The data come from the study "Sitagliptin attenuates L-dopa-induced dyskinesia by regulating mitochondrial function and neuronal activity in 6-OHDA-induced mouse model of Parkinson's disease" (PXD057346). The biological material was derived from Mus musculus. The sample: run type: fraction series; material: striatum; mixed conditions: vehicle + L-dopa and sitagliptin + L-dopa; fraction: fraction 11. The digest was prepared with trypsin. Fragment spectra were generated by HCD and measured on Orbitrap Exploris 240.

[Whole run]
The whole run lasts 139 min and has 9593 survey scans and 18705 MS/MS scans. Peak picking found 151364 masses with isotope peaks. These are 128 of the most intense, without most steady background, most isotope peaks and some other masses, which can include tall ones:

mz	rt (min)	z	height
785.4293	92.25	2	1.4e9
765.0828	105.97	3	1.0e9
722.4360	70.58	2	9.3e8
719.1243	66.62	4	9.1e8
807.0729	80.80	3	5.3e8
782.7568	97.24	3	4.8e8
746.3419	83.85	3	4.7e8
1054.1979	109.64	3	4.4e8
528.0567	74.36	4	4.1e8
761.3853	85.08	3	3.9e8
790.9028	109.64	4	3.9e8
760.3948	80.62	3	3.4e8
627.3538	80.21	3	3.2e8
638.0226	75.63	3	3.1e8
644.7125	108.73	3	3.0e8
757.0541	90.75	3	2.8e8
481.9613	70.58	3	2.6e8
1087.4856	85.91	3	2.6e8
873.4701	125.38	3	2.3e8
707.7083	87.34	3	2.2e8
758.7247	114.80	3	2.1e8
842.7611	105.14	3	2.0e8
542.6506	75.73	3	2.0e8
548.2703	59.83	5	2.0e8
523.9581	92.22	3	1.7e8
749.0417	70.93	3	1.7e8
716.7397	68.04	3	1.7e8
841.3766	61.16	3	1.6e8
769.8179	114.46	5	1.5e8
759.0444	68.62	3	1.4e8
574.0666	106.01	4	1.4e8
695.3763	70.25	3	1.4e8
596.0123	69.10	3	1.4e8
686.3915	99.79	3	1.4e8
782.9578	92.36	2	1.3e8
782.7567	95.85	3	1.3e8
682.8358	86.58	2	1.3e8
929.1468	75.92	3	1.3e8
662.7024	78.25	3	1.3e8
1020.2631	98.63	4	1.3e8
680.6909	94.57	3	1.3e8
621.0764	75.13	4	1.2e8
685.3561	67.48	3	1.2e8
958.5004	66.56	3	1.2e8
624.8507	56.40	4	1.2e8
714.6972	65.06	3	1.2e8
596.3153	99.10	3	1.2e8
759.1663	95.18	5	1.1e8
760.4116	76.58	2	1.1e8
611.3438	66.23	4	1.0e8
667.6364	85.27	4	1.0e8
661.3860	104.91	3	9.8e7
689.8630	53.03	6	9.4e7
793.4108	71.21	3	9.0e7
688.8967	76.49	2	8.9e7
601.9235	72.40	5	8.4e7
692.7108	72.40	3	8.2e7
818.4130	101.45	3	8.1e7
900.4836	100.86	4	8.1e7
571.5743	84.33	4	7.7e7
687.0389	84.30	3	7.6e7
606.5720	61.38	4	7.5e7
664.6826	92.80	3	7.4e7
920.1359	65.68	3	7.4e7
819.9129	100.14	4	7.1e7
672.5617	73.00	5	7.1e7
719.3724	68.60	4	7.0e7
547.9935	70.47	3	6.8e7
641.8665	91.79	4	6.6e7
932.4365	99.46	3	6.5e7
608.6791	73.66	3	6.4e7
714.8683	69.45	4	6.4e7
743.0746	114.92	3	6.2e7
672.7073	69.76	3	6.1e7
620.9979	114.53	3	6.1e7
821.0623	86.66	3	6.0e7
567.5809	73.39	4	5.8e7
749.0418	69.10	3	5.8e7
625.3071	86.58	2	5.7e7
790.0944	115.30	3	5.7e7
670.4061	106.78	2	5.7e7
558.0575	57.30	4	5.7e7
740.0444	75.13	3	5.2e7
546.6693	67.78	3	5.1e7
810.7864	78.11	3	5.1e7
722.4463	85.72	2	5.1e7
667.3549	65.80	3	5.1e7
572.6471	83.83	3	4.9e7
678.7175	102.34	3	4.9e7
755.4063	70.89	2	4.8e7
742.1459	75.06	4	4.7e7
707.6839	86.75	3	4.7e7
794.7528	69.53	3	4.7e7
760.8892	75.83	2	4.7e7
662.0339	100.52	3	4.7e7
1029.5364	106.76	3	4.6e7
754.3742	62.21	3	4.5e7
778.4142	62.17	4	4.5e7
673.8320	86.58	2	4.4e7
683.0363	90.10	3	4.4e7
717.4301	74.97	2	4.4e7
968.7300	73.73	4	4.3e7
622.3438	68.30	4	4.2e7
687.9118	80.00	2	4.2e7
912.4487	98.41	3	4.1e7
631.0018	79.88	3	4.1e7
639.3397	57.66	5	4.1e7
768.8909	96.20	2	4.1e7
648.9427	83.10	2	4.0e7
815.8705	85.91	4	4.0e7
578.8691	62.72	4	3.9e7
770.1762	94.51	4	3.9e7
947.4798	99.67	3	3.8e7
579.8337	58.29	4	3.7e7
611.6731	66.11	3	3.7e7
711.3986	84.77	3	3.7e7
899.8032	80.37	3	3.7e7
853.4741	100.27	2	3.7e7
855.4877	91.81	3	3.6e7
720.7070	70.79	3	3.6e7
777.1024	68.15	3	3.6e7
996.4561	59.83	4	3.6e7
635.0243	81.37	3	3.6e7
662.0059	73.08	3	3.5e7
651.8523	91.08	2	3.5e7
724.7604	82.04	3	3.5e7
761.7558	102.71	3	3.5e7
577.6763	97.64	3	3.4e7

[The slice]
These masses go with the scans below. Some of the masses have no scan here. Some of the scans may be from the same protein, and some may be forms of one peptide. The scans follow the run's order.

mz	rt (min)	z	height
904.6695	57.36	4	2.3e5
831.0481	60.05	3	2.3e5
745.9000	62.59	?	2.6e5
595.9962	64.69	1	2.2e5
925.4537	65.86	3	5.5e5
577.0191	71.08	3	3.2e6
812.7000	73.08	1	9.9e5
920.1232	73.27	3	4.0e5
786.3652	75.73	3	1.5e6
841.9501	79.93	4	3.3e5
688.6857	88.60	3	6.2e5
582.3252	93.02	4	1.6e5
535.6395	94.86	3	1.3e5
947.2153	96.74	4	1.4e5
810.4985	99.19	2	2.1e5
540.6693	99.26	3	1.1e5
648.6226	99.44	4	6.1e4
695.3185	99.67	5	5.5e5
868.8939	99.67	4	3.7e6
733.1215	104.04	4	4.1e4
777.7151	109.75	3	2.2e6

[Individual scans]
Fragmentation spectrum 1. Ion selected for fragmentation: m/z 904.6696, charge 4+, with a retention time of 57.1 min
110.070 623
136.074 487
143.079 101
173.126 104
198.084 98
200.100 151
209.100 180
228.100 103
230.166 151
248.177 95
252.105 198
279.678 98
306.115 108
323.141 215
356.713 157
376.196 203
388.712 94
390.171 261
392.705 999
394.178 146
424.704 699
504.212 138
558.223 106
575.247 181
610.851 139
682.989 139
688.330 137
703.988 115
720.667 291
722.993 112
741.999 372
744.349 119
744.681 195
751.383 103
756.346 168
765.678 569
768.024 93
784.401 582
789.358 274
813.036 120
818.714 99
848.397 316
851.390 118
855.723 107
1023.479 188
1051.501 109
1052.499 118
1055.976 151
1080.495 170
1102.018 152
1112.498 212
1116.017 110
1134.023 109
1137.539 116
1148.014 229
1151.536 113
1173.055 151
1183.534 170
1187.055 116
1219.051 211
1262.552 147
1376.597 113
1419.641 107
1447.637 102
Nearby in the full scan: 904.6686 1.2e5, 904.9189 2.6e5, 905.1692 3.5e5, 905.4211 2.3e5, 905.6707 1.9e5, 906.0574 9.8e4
Candidates, best first: unidentified

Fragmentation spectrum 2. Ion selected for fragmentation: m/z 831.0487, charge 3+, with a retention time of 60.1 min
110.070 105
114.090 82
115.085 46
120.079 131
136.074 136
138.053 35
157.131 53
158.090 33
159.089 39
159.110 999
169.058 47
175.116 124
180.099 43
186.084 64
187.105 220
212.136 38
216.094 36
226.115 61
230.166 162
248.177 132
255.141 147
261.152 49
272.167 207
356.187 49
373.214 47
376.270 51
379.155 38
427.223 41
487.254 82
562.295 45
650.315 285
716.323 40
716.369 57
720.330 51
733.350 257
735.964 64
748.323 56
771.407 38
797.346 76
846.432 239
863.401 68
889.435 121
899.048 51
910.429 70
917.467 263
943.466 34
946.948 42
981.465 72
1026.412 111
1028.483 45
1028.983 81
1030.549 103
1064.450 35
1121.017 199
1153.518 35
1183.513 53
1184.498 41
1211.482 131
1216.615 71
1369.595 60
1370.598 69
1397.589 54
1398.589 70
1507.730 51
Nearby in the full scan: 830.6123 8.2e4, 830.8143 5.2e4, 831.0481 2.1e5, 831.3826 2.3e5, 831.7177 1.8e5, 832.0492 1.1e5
Candidates, best first:
- SVGQYDNRGSFGELALM[Oxidation]YNTPR (0.90)
Matched peaks:
* 159.11 = a2+
* 650.32 = y5+
* 917.47 = y8-CH4SO+
* 733.35 = y6-CH4SO+
* 846.43 = y7-CH4SO+
* 187.11 = b2+
* 272.17 = y2+
* 255.14 = y2-NH3+
* 136.07 = immonium Y
* 120.08 = immonium F
* 175.12 = y1+
* 1030.55 = y9-CH4SO+
* 487.25 = y4+
* 797.35 = y6+
* 981.47 = y8+
* 1216.62 = y11-CH4SO+
* 1398.59 = b13+ M+1
* 910.43 = y7+
* 1370.60 = a13+ M+1
* 186.08 = int. GQ
* 226.12 = b3-H2O+
* 1369.60 = a13+
* 1397.59 = b13+
* 1507.73 = y14-CH4SO+
* 356.19 = y3-NH3+
* 373.21 = y3+
* 379.16 = int. YNT
* 216.09 = int. NT
* 1064.45 = b10+
* 158.09 = y1-NH3+

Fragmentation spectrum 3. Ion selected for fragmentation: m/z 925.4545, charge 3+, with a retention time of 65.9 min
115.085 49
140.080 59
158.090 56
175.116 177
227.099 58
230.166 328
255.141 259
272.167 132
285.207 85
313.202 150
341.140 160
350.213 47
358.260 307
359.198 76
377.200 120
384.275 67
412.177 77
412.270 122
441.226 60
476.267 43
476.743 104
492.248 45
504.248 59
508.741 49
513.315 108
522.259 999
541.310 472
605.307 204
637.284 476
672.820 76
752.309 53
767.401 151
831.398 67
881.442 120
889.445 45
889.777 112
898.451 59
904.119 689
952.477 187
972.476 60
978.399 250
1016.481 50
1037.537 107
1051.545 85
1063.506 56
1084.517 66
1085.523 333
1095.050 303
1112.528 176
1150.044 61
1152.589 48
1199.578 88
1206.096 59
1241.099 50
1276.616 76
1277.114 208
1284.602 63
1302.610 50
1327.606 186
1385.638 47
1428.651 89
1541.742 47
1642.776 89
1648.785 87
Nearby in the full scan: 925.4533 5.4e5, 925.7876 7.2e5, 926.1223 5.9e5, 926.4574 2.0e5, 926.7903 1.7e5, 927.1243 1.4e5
Candidates, best first:
- [TMT6plex]-M[Oxidation]VEPENAVTITPLRPEDDYSPR (0.99)
Matched peaks:
* 522.26 = y4+
* 904.12 = p-CH4SO+++
* 637.28 = y5+
* 541.31 = b3-CH4SO+
* 1085.52 = y19++
* 230.17 = intact tag
* 255.14 = y2-NH3+
* 978.40 = y8+
* 605.31 = b3+
* 952.48 = b7-CH4SO+
* 1327.61 = y11-NH3+
* 175.12 = y1+
* 341.14 = int. PEN
* 767.40 = b5-CH4SO+
* 272.17 = y2+
* 412.27 = b2-CH4SO+
* 377.20 = b1+
* 881.44 = b6-CH4SO+
* 1642.78 = y14-NH3+
* 1428.65 = y12-NH3+
* 1199.58 = y21++
* 1051.55 = b8-CH4SO+
* 412.18 = int. PENA
* 359.20 = y3+
* 672.82 = y11++
* 831.40 = b5+
* 1150.04 = y20++
* 972.48 = y17++
* 504.25 = y4-H2O+
* 227.10 = int. EP
* 158.09 = y1-NH3+
* 752.31 = y6+
* 1016.48 = b7+
* 1152.59 = b9-CH4SO+
* 1541.74 = y13-NH3+
* 476.27 = b2+

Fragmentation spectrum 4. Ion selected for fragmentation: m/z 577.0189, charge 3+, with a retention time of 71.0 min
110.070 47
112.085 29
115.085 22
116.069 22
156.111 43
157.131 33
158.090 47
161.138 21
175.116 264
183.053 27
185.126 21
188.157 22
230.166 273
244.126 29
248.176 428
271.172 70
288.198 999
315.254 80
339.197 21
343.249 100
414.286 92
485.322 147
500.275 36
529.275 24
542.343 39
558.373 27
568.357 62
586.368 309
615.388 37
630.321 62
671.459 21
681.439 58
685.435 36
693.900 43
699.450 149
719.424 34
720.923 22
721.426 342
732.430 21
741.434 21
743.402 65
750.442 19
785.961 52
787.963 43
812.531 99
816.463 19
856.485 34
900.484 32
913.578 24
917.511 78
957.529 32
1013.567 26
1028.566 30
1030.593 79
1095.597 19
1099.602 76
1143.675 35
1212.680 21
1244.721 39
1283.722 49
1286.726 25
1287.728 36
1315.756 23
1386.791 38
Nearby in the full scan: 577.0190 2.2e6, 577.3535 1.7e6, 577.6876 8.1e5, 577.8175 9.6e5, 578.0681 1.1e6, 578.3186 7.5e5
Candidates, best first: unidentified

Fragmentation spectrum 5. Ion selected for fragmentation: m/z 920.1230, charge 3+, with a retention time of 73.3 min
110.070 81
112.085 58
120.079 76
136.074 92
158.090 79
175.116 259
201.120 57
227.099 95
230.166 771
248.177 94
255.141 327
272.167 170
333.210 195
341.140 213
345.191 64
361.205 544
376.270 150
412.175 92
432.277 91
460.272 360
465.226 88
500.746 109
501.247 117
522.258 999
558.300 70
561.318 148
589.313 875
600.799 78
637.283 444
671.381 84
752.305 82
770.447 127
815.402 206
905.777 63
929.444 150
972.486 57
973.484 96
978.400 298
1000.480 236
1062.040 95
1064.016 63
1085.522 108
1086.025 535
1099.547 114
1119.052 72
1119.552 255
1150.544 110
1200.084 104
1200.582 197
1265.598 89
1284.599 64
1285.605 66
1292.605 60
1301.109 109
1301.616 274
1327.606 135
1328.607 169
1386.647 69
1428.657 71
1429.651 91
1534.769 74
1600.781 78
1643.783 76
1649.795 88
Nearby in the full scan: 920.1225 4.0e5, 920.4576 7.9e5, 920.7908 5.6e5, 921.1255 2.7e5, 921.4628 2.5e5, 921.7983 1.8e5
Compared with scan 3, this peptide measures about 15.99 Da lighter. The peaks in common include scan 3's y1+, y2+, y4+, y5+, y6+, y8+, y17++ and y19++. Moved by the same mass: scan 3's b1+ to 361.21, b2+ to 460.27, b3+ to 589.31, b5+ to 815.40, b7+ to 1000.48.
Candidates, best first:
- [TMT6plex]-MVEPENAVTITPLRPEDDYSPR (0.99)
Matched peaks:
* 522.26 = y4+
* 589.31 = b3+
* 230.17 = intact tag
* 361.21 = b1+
* 637.28 = y5+
* 460.27 = b2+
* 255.14 = y2-NH3+
* 978.40 = y8+
* 175.12 = y1+
* 1000.48 = b7+
* 341.14 = int. PEN
* 815.40 = b5+
* 1200.58 = b19++
* 333.21 = a1+
* 272.17 = y2+
* 1328.61 = y11-NH3+ M+1
* 929.44 = b6+
* 561.32 = a3+
* 1327.61 = y11-NH3+
* 1099.55 = b8+
* 1085.52 = y19++
* 227.10 = int. EP
* 136.07 = immonium Y
* 412.18 = int. PENA
* 1429.65 = y12-NH3+ M+1
* 432.28 = a2+
* 752.31 = y6+
* 158.09 = y1-NH3+
* 1119.05 = b18++
* 1428.66 = y12-NH3+
* 112.09 = immonium R-NH3
* 201.12 = int. VT
* 972.49 = y17++

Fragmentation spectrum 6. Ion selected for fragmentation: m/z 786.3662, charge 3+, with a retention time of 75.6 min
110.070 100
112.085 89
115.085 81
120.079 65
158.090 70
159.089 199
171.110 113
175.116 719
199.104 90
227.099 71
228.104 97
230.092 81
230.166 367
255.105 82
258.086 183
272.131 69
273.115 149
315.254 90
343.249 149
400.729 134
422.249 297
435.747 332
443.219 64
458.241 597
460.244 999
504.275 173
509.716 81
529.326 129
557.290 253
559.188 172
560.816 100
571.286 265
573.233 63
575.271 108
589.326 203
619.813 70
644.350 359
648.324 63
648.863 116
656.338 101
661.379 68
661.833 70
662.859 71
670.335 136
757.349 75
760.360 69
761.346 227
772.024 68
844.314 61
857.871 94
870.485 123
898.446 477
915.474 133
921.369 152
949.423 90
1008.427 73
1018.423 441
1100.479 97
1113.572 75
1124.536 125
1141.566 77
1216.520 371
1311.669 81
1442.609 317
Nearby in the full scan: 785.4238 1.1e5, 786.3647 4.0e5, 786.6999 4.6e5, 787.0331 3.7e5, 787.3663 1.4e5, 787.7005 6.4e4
Candidates, best first:
- [TMT6plex]-LWDRDPEPTPC[Carbamidomethyl]WDGLDR (0.99)
Matched peaks:
* 460.24 = y4+
* 175.12 = y1+
* 458.24 = b5++
* 898.45 = b5-NH3+
* 1018.42 = y8+
* 1216.52 = y10+
* 230.17 = intact tag
* 644.35 = b3+
* 1442.61 = y12+
* 571.29 = b7++
* 761.35 = y6+
* 159.09 = immonium W
* 258.09 = int. PC[Carbamidomethyl]
* 559.19 = int. PC[Carbamidomethyl]WD
* 921.37 = y7+
* 273.12 = y2-NH3+
* 343.25 = b1+
* 670.34 = b9++
* 400.73 = b4++
* 915.47 = b5+
* 529.33 = b2+
* 1124.54 = b7-NH3+
* 171.11 = int. GL
* 575.27 = y5+
* 315.25 = a1+
* 949.42 = b13++
* 199.10 = int. PT
* 112.09 = immonium R-NH3
* 509.72 = y8++
* 230.09 = int. PC[Carbamidomethyl]-CO
* 1141.57 = b7+
* 1113.57 = a7+
* 227.10 = int. PE
* 619.81 = b8++
* 158.09 = y1-NH3+
* 272.13 = y2-H2O+
* 443.22 = y4-NH3+
* 573.23 = int. WDRD

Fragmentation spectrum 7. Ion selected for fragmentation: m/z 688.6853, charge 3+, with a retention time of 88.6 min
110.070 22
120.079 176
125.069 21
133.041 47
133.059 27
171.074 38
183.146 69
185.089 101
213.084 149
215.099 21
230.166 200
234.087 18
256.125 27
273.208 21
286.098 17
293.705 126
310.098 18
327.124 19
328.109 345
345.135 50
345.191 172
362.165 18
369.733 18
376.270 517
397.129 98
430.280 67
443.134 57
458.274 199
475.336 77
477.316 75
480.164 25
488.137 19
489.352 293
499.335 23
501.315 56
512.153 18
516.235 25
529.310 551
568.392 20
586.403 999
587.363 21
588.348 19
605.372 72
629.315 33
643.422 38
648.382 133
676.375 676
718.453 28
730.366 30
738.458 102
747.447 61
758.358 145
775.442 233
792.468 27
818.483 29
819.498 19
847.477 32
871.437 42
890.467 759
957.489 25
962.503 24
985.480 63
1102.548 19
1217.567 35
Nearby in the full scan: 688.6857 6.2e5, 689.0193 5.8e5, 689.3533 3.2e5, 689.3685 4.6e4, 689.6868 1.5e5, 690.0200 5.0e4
Candidates, best first:
- [TMT6plex]-DLAFVDPDDC[Carbamidomethyl]TPLK[TMT6plex] (0.99)
Matched peaks:
* 586.40 = y3+
* 890.47 = b6+
* 676.38 = b4+
* 529.31 = b3+
* 376.27 = y1+
* 328.11 = int. DPD
* 489.35 = y2+
* 775.44 = b5+
* 230.17 = intact tag
* 458.27 = b2+
* 120.08 = immonium F
* 345.19 = b1+
* 213.08 = int. DP
* 648.38 = a4+
* 293.71 = y3++
* 185.09 = int. DP-CO
* 430.28 = a2+
* 747.45 = a5+
* 443.13 = int. DPDD
* 501.32 = a3+
* 133.04 = immonium C(cam)
* 1217.57 = b9+
* 847.48 = y5+
* 962.50 = y6+
* 215.10 = int. VD
* 568.39 = y3-H2O+
* 1102.55 = b8+
* 488.14 = int. PDDC[Carbamidomethyl]
* 362.17 = int. FVD

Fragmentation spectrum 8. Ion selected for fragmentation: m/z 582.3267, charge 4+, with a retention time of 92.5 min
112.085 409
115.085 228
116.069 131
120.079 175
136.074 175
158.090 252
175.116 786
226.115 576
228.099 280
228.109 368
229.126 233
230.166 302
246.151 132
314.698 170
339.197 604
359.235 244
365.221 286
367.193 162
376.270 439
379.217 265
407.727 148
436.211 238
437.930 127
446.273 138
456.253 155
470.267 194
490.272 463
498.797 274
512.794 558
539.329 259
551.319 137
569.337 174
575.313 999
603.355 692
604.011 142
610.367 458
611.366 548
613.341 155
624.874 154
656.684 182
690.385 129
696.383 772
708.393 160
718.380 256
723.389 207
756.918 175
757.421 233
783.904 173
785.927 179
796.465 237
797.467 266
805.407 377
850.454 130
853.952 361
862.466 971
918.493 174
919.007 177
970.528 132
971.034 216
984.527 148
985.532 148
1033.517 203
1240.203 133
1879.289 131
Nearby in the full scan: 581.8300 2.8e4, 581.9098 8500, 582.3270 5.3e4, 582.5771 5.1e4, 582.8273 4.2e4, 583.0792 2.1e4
Candidates, best first:
- [TMT6plex]-LREEGPIIRDISDLMLAR (0.99)
Matched peaks:
* 575.31 = b13+++
* 862.47 = b13++
* 175.12 = y1+
* 696.38 = b10-NH3++
* 603.36 = y5+
* 512.79 = b7++
* 611.37 = b3-NH3+
* 490.27 = y4+
* 112.09 = immonium R-NH3
* 805.41 = y7+
* 853.95 = b13-NH3++
* 230.17 = intact tag
* 379.22 = b4++
* 718.38 = y6+
* 158.09 = y1-NH3+
* 359.24 = y3+
* 757.42 = b4+
* 229.13 = y2-NH3+
* 1033.52 = y9+
* 470.27 = b10+++
* 656.68 = b15+++
* 919.01 = b14++
* 756.92 = y13++
* 918.49 = y8+
* 569.34 = b8++
* 314.70 = b3++
* 708.39 = y12++
* 456.25 = b6++
* 407.73 = b5++
* 984.53 = b15++
* 246.15 = y2+

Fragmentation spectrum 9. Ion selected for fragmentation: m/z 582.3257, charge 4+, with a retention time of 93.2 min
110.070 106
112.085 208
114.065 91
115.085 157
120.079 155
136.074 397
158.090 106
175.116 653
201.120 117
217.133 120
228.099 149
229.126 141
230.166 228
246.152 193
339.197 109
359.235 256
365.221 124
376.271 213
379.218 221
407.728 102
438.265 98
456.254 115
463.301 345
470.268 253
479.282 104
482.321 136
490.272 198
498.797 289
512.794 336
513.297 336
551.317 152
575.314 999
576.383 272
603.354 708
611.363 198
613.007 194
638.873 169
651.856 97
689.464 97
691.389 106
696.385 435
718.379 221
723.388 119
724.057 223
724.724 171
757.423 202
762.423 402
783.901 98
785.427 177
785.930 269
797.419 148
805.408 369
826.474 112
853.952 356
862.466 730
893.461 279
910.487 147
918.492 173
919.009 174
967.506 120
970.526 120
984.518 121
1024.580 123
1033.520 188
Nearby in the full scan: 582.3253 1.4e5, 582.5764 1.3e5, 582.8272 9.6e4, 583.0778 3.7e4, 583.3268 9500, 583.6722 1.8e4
The same precursor as scan 8. Recurring here: that scan's y2+, y3+, y4+, y5+, y6+, y7+, y8+ and y9+.
Candidates, best first:
- [TMT6plex]-LREEGPIIRDISDLMLAR (0.99)
Matched peaks:
* 575.31 = b13+++
* 862.47 = b13++
* 603.35 = y5+
* 175.12 = y1+
* 696.39 = b10-NH3++
* 805.41 = y7+
* 853.95 = b13-NH3++
* 513.30 = b7++ M+1
* 512.79 = b7++
* 785.93 = y14++ M+1
* 359.24 = y3+
* 470.27 = b10+++
* 230.17 = intact tag
* 718.38 = y6+
* 379.22 = b4++
* 112.09 = immonium R-NH3
* 757.42 = b4+
* 611.36 = b3-NH3+
* 490.27 = y4+
* 613.01 = b14+++
* 246.15 = y2+
* 1033.52 = y9+
* 785.43 = y14++
* 919.01 = b14++
* 918.49 = y8+
* 638.87 = b9-NH3++
* 797.42 = b5-NH3+
* 910.49 = b14-NH3++
* 229.13 = y2-NH3+
* 482.32 = b2-NH3+
* 1024.58 = b7+
* 984.52 = b15++
* 201.12 = int. IS
* 456.25 = b6++
* 158.09 = y1-NH3+
* 407.73 = b5++
* 651.86 = y11++

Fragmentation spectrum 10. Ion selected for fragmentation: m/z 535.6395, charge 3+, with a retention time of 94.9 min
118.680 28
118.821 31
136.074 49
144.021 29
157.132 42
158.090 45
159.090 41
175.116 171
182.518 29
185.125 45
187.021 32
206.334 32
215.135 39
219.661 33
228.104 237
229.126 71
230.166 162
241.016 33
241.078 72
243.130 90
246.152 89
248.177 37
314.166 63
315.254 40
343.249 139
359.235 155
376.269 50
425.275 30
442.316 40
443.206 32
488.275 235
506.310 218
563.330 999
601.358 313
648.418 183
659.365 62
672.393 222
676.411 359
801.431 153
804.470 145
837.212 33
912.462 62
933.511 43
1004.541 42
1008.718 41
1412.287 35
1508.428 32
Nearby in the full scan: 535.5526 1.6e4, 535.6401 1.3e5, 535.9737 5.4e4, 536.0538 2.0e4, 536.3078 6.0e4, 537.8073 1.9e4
Candidates, best first:
- [TMT6plex]-LYGLQEALEIAR (0.99)
Matched peaks:
* 563.33 = b3+
* 676.41 = b4+
* 601.36 = y5+
* 488.28 = y4+
* 672.39 = y6+
* 506.31 = b2+
* 648.42 = a4+
* 175.12 = y1+
* 230.17 = intact tag
* 359.24 = y3+
* 801.43 = y7+
* 804.47 = b5+
* 343.25 = b1+
* 243.13 = int. LE
* 246.15 = y2+
* 229.13 = y2-NH3+
* 314.17 = int. EAL
* 912.46 = y8-NH3+
* 136.07 = immonium Y
* 158.09 = y1-NH3+
* 185.13 = int. AL
* 933.51 = b6+
* 157.13 = int. AL-CO
* 1004.54 = b7+
* 315.25 = a1+
* 215.14 = int. LE-CO
* 443.21 = int. EALE

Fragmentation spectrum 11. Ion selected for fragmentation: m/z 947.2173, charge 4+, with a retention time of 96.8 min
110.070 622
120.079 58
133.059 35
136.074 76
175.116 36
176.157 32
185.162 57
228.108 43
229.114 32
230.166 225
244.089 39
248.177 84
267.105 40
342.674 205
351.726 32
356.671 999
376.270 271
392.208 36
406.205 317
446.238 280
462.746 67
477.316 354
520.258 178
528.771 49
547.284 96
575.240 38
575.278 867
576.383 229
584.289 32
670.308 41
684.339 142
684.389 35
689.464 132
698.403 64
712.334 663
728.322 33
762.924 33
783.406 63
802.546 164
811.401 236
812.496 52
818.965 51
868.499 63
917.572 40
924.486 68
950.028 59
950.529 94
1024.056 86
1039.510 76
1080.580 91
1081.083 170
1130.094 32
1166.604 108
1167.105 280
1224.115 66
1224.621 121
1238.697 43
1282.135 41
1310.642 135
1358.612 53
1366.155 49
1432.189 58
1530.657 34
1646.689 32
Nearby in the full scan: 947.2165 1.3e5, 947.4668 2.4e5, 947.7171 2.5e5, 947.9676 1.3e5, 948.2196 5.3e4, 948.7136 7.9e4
Candidates, best first:
- [TMT6plex]-TDEHVIDQGDDGDNFYVIERGTYDILVTK[TMT6plex] (0.99)
Matched peaks:
* 356.67 = b4++
* 575.28 = b3+
* 712.33 = b4+
* 110.07 = immonium H
* 477.32 = y2+
* 406.21 = b5++
* 446.24 = b2+
* 1167.11 = y18++ M+1
* 376.27 = y1+
* 811.40 = b5+
* 576.38 = y3+
* 230.17 = intact tag
* 520.26 = b7++
* 1081.08 = y16++ M+1
* 802.55 = y5+
* 684.34 = a4+
* 689.46 = y4+
* 1224.62 = y19++ M+1
* 1166.60 = y18++
* 547.28 = a3+
* 950.53 = y14++ M+1
* 1080.58 = y16++
* 136.07 = immonium Y
* 1039.51 = b7+
* 924.49 = b6+
* 462.75 = b6++
* 1224.12 = y19++
* 783.41 = a5+
* 868.50 = y13++
* 950.03 = y14++
* 120.08 = immonium F
* 818.97 = y12++
* 1238.70 = y9+
* 670.31 = b10++
* 917.57 = y6+
* 267.11 = int. EH
* 244.09 = int. DQ
* 584.29 = b8++
* 229.11 = int. ID

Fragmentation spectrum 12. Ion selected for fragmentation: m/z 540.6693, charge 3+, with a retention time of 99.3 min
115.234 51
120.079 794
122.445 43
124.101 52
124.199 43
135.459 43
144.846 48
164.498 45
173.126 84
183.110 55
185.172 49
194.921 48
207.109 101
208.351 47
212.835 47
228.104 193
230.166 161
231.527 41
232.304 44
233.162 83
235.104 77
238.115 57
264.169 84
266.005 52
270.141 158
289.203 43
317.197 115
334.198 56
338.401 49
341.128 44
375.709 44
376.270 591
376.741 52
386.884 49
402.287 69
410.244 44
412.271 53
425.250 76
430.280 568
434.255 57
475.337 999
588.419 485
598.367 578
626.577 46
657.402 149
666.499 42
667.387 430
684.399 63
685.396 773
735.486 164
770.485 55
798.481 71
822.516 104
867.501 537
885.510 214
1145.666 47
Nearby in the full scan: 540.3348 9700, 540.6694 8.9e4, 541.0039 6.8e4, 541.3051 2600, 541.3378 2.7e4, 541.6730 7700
Candidates, best first:
- [TMT6plex]-SLPASLSFLVK[TMT6plex] (0.99)
Matched peaks:
* 475.34 = y2+
* 120.08 = immonium F
* 685.40 = b5+
* 376.27 = y1+
* 598.37 = b4+
* 430.28 = b2+
* 867.50 = b7-H2O+
* 588.42 = y3+
* 667.39 = b5-H2O+
* 885.51 = b7+
* 735.49 = y4+
* 230.17 = intact tag
* 657.40 = a5+
* 317.20 = b1+
* 822.52 = y5+
* 207.11 = int. SF-CO
* 235.10 = int. SF
* 798.48 = b6+
* 402.29 = a2+
* 770.49 = a6+
* 412.27 = b2-H2O+
* 1145.67 = b9+
* 289.20 = a1+

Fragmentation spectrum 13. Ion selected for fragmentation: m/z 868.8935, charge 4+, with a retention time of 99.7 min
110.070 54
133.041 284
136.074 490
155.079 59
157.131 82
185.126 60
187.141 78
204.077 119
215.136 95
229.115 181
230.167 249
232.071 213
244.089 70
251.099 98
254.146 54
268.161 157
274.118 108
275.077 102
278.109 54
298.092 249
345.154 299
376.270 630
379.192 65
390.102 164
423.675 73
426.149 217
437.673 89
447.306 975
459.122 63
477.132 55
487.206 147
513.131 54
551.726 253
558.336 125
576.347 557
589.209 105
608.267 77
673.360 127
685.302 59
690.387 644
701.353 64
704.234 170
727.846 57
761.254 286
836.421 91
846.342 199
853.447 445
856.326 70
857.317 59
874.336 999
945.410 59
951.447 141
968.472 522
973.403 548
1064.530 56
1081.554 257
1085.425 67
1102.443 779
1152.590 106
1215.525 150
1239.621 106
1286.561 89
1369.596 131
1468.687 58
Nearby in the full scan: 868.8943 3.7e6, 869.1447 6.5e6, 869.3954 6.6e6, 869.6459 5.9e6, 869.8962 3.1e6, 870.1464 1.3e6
Candidates, best first:
- C[Carbamidomethyl]HQYDGLVELATIC[Carbamidomethyl]ALC[Carbamidomethyl]NDSALDYNEAK[TMT6plex] (0.99)
Matched peaks:
* 874.34 = b7+
* 447.31 = y2+
* 1102.44 = b9+
* 690.39 = y4+
* 376.27 = y1+
* 576.35 = y3+
* 973.40 = b8+
* 968.47 = y6+
* 136.07 = immonium Y
* 853.45 = y5+
* 345.15 = int. IC[Carbamidomethyl]A
* 761.25 = b6+
* 133.04 = a1+
* 1081.55 = y7+
* 551.73 = b9++
* 230.17 = intact tag
* 298.09 = b2+
* 426.15 = b3+
* 232.07 = int. C[Carbamidomethyl]A
* 846.34 = a7+
* 229.12 = int. VE
* 704.23 = b5+
* 390.10 = int. C[Carbamidomethyl]ND
* 1215.53 = b10+
* 487.21 = b8++
* 951.45 = y6-NH3+
* 1369.60 = b12-H2O+
* 673.36 = y4-NH3+
* 558.34 = y3-H2O+
* 204.08 = int. C[Carbamidomethyl]A-CO
* 274.12 = int. IC[Carbamidomethyl]
* 1239.62 = y9+
* 1152.59 = y8+
* 589.21 = b4+
* 275.08 = int. C[Carbamidomethyl]N
* 215.14 = int. TI
* 836.42 = y5-NH3+
* 437.67 = b7++
* 1286.56 = b11+
* 157.13 = int. LA-CO
* 187.14 = int. TI-CO
* 608.27 = b10++
* 244.09 = int. NE
* 856.33 = b7-H2O+
* 1085.43 = b9-NH3+
* 185.13 = int. LA
* 945.41 = a8+
* 685.30 = b12-H2O++
* 857.32 = b7-NH3+
* 1468.69 = y11+
* 1064.53 = y7-NH3+
* 477.13 = int. C[Carbamidomethyl]NDS
* 278.11 = int. YN
* 110.07 = immonium H

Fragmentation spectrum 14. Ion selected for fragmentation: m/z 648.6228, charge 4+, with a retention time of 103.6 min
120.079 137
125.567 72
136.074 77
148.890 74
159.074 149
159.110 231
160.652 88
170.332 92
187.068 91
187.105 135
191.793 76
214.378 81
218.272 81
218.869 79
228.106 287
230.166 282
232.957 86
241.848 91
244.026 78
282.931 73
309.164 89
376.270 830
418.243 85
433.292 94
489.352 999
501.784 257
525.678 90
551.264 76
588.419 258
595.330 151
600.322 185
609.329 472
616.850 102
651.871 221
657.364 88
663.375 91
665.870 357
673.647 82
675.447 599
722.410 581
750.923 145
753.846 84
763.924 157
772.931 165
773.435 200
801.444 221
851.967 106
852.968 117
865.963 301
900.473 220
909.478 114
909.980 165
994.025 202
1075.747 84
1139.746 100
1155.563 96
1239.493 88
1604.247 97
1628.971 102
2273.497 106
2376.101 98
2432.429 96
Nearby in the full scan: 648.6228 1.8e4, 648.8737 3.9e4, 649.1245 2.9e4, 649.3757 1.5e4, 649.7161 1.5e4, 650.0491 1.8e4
Candidates, best first:
- [TMT6plex]-STTLRVDQSILTGESVSVIK[TMT6plex] (0.99)
Matched peaks:
* 489.35 = y2+
* 376.27 = y1+
* 675.45 = y4+
* 722.41 = b11++
* 609.33 = b9++
* 665.87 = b10++
* 865.96 = b14++
* 230.17 = intact tag
* 588.42 = y3+
* 501.78 = b7++
* 159.11 = int. SV-CO
* 801.44 = b13++
* 900.47 = b15-H2O++
* 773.44 = b12++ M+1
* 600.32 = b9-H2O++
* 772.93 = b12++
* 909.98 = b15++ M+1
* 763.92 = b12-H2O++
* 159.07 = int. TG
* 187.11 = int. SV
* 852.97 = y14++
* 909.48 = b15++
* 187.07 = int. GE
* 418.24 = b2+

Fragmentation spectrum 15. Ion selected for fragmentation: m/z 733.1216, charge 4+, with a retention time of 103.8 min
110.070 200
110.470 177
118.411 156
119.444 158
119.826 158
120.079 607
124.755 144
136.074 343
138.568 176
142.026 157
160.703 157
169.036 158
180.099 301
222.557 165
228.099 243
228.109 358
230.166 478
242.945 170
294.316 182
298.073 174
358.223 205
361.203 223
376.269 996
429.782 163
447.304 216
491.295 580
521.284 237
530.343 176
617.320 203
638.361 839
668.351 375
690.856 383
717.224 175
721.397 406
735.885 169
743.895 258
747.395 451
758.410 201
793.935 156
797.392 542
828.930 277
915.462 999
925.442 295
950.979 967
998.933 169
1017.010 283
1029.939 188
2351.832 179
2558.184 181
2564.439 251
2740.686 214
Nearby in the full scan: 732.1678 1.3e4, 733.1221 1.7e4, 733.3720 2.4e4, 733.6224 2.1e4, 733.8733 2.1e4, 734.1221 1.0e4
Candidates, best first:
- [TMT6plex]-QYFEQFGK[TMT6plex]VEDAMLM[Oxidation]FDK[TMT6plex] (0.65)
- [TMT6plex]-QYFEQFGK[TMT6plex]VEDAM[Oxidation]LMFDK[TMT6plex] (0.35)
Positional isomers that this scan does not fully resolve.
Matched peaks for the leading candidate:
* 915.46 = b11++
* 376.27 = y1+
* 950.98 = b12++
* 638.36 = y3+
* 120.08 = immonium F
* 491.30 = y2+
* 797.39 = b4+
* 230.17 = intact tag
* 721.40 = y4-CH4SO+
* 668.35 = b3+
* 136.07 = immonium Y
* 925.44 = b5+
* 743.90 = b8++
* 521.28 = b2+
* 358.22 = b1+

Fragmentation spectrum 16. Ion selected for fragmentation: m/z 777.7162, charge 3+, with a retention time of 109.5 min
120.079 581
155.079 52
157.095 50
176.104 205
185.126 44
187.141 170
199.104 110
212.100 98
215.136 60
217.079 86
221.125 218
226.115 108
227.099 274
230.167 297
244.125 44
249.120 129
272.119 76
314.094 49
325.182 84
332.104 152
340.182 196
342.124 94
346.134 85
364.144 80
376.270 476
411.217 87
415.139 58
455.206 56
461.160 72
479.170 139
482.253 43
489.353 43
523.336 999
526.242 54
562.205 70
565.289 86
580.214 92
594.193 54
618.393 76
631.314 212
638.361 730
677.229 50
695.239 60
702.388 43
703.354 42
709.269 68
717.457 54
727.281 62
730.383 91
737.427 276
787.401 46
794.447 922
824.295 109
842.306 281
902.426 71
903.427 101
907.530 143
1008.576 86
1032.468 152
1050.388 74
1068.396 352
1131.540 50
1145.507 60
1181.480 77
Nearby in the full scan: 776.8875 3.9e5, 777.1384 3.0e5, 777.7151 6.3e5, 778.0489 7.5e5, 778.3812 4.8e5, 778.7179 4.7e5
Candidates, best first:
- FTDDTFDPELAATIGVDFK[TMT6plex] (0.99)
Matched peaks:
* 523.34 = y2+
* 794.45 = y5+
* 638.36 = y3+
* 120.08 = immonium F
* 376.27 = y1+
* 1068.40 = b9+
* 230.17 = intact tag
* 842.31 = b7+
* 737.43 = y4+
* 227.10 = int. PE
* 221.13 = a2+
* 340.18 = int. PEL
* 187.14 = int. TI-CO
* 332.10 = int. TDD
* 907.53 = y6+
* 479.17 = b4+
* 249.12 = b2+
* 199.10 = int. PE-CO
* 824.30 = b7-H2O+
* 226.12 = int. AAT-H2O
* 342.12 = int. DPE
* 580.21 = b5+
* 411.22 = int. PELA
* 1008.58 = y7+
* 217.08 = int. TD
* 346.13 = b3-H2O+
* 364.14 = b3+
* 1181.48 = b10+
* 272.12 = int. GVD
* 1050.39 = b9-H2O+
* 461.16 = b4-H2O+
* 562.21 = b5-H2O+
* 709.27 = b6-H2O+
* 727.28 = b6+
* 215.14 = int. TI
* 455.21 = int. DPEL
* 157.10 = int. GV
* 314.09 = int. TDD-H2O
* 185.13 = int. LA
* 244.13 = int. AAT
* 482.25 = int. PELAA

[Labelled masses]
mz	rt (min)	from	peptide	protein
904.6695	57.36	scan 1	unknown	-
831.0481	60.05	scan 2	SVGQYDNRGSFGELALM[Oxidation]YNTPR	Prkar2a
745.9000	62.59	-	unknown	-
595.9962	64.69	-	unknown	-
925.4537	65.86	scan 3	[TMT6plex]-M[Oxidation]VEPENAVTITPLRPEDDYSPR	Scrib
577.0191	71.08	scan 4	unknown	-
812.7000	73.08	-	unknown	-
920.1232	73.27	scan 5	[TMT6plex]-MVEPENAVTITPLRPEDDYSPR	Scrib
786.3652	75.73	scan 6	[TMT6plex]-LWDRDPEPTPC[Carbamidomethyl]WDGLDR	Rnf31
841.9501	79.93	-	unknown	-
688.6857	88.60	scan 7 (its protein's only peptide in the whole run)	[TMT6plex]-DLAFVDPDDC[Carbamidomethyl]TPLK[TMT6plex]	Cnnm2 (or a close relative) (rests on one peptide)
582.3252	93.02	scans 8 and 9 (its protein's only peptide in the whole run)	[TMT6plex]-LREEGPIIRDISDLMLAR	Arhgef11 (rests on one peptide)
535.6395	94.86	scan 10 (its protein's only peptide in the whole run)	[TMT6plex]-LYGLQEALEIAR	Tcf20 (rests on one peptide)
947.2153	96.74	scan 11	[TMT6plex]-TDEHVIDQGDDGDNFYVIERGTYDILVTK[TMT6plex]	Prkar2a
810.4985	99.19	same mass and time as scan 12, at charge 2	[TMT6plex]-SLPASLSFLVK[TMT6plex]	Scrib
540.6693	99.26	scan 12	[TMT6plex]-SLPASLSFLVK[TMT6plex]	Scrib
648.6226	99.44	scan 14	[TMT6plex]-STTLRVDQSILTGESVSVIK[TMT6plex]	Atp2a2 (or a close relative)
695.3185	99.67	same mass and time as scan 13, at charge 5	C[Carbamidomethyl]HQYDGLVELATIC[Carbamidomethyl]ALC[Carbamidomethyl]NDSALDYNEAK[TMT6plex]	Atp2a2
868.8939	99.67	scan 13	C[Carbamidomethyl]HQYDGLVELATIC[Carbamidomethyl]ALC[Carbamidomethyl]NDSALDYNEAK[TMT6plex]	Atp2a2
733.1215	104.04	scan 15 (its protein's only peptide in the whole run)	[TMT6plex]-QYFEQFGK[TMT6plex]VEDAMLM[Oxidation]FDK[TMT6plex] (site uncertain)	Msi2 (rests on one peptide)
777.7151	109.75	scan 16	FTDDTFDPELAATIGVDFK[TMT6plex]	Rab18

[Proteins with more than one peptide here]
- Scans 2 and 11: 2 peptides of cAMP-dependent protein kinase type II-alpha regulatory subunit (Prkar2a, P12367). These scans cover residues 159-187 and 193-214 of its 401 residues.
- Scans 3, 5 and 12: 2 peptides of Protein scribble homolog (Scrib, Q80U72). These scans cover residues 165-175 and 802-823 of its 1665 residues.
- Scans 13 and 14: 2 peptides of Sarcoplasmic/endoplasmic reticulum calcium ATPase 2 (Atp2a2, O55143). These scans cover residues 170-189 and 404-431 of its 1044 residues. 1 of the peptides could also come from a close relative.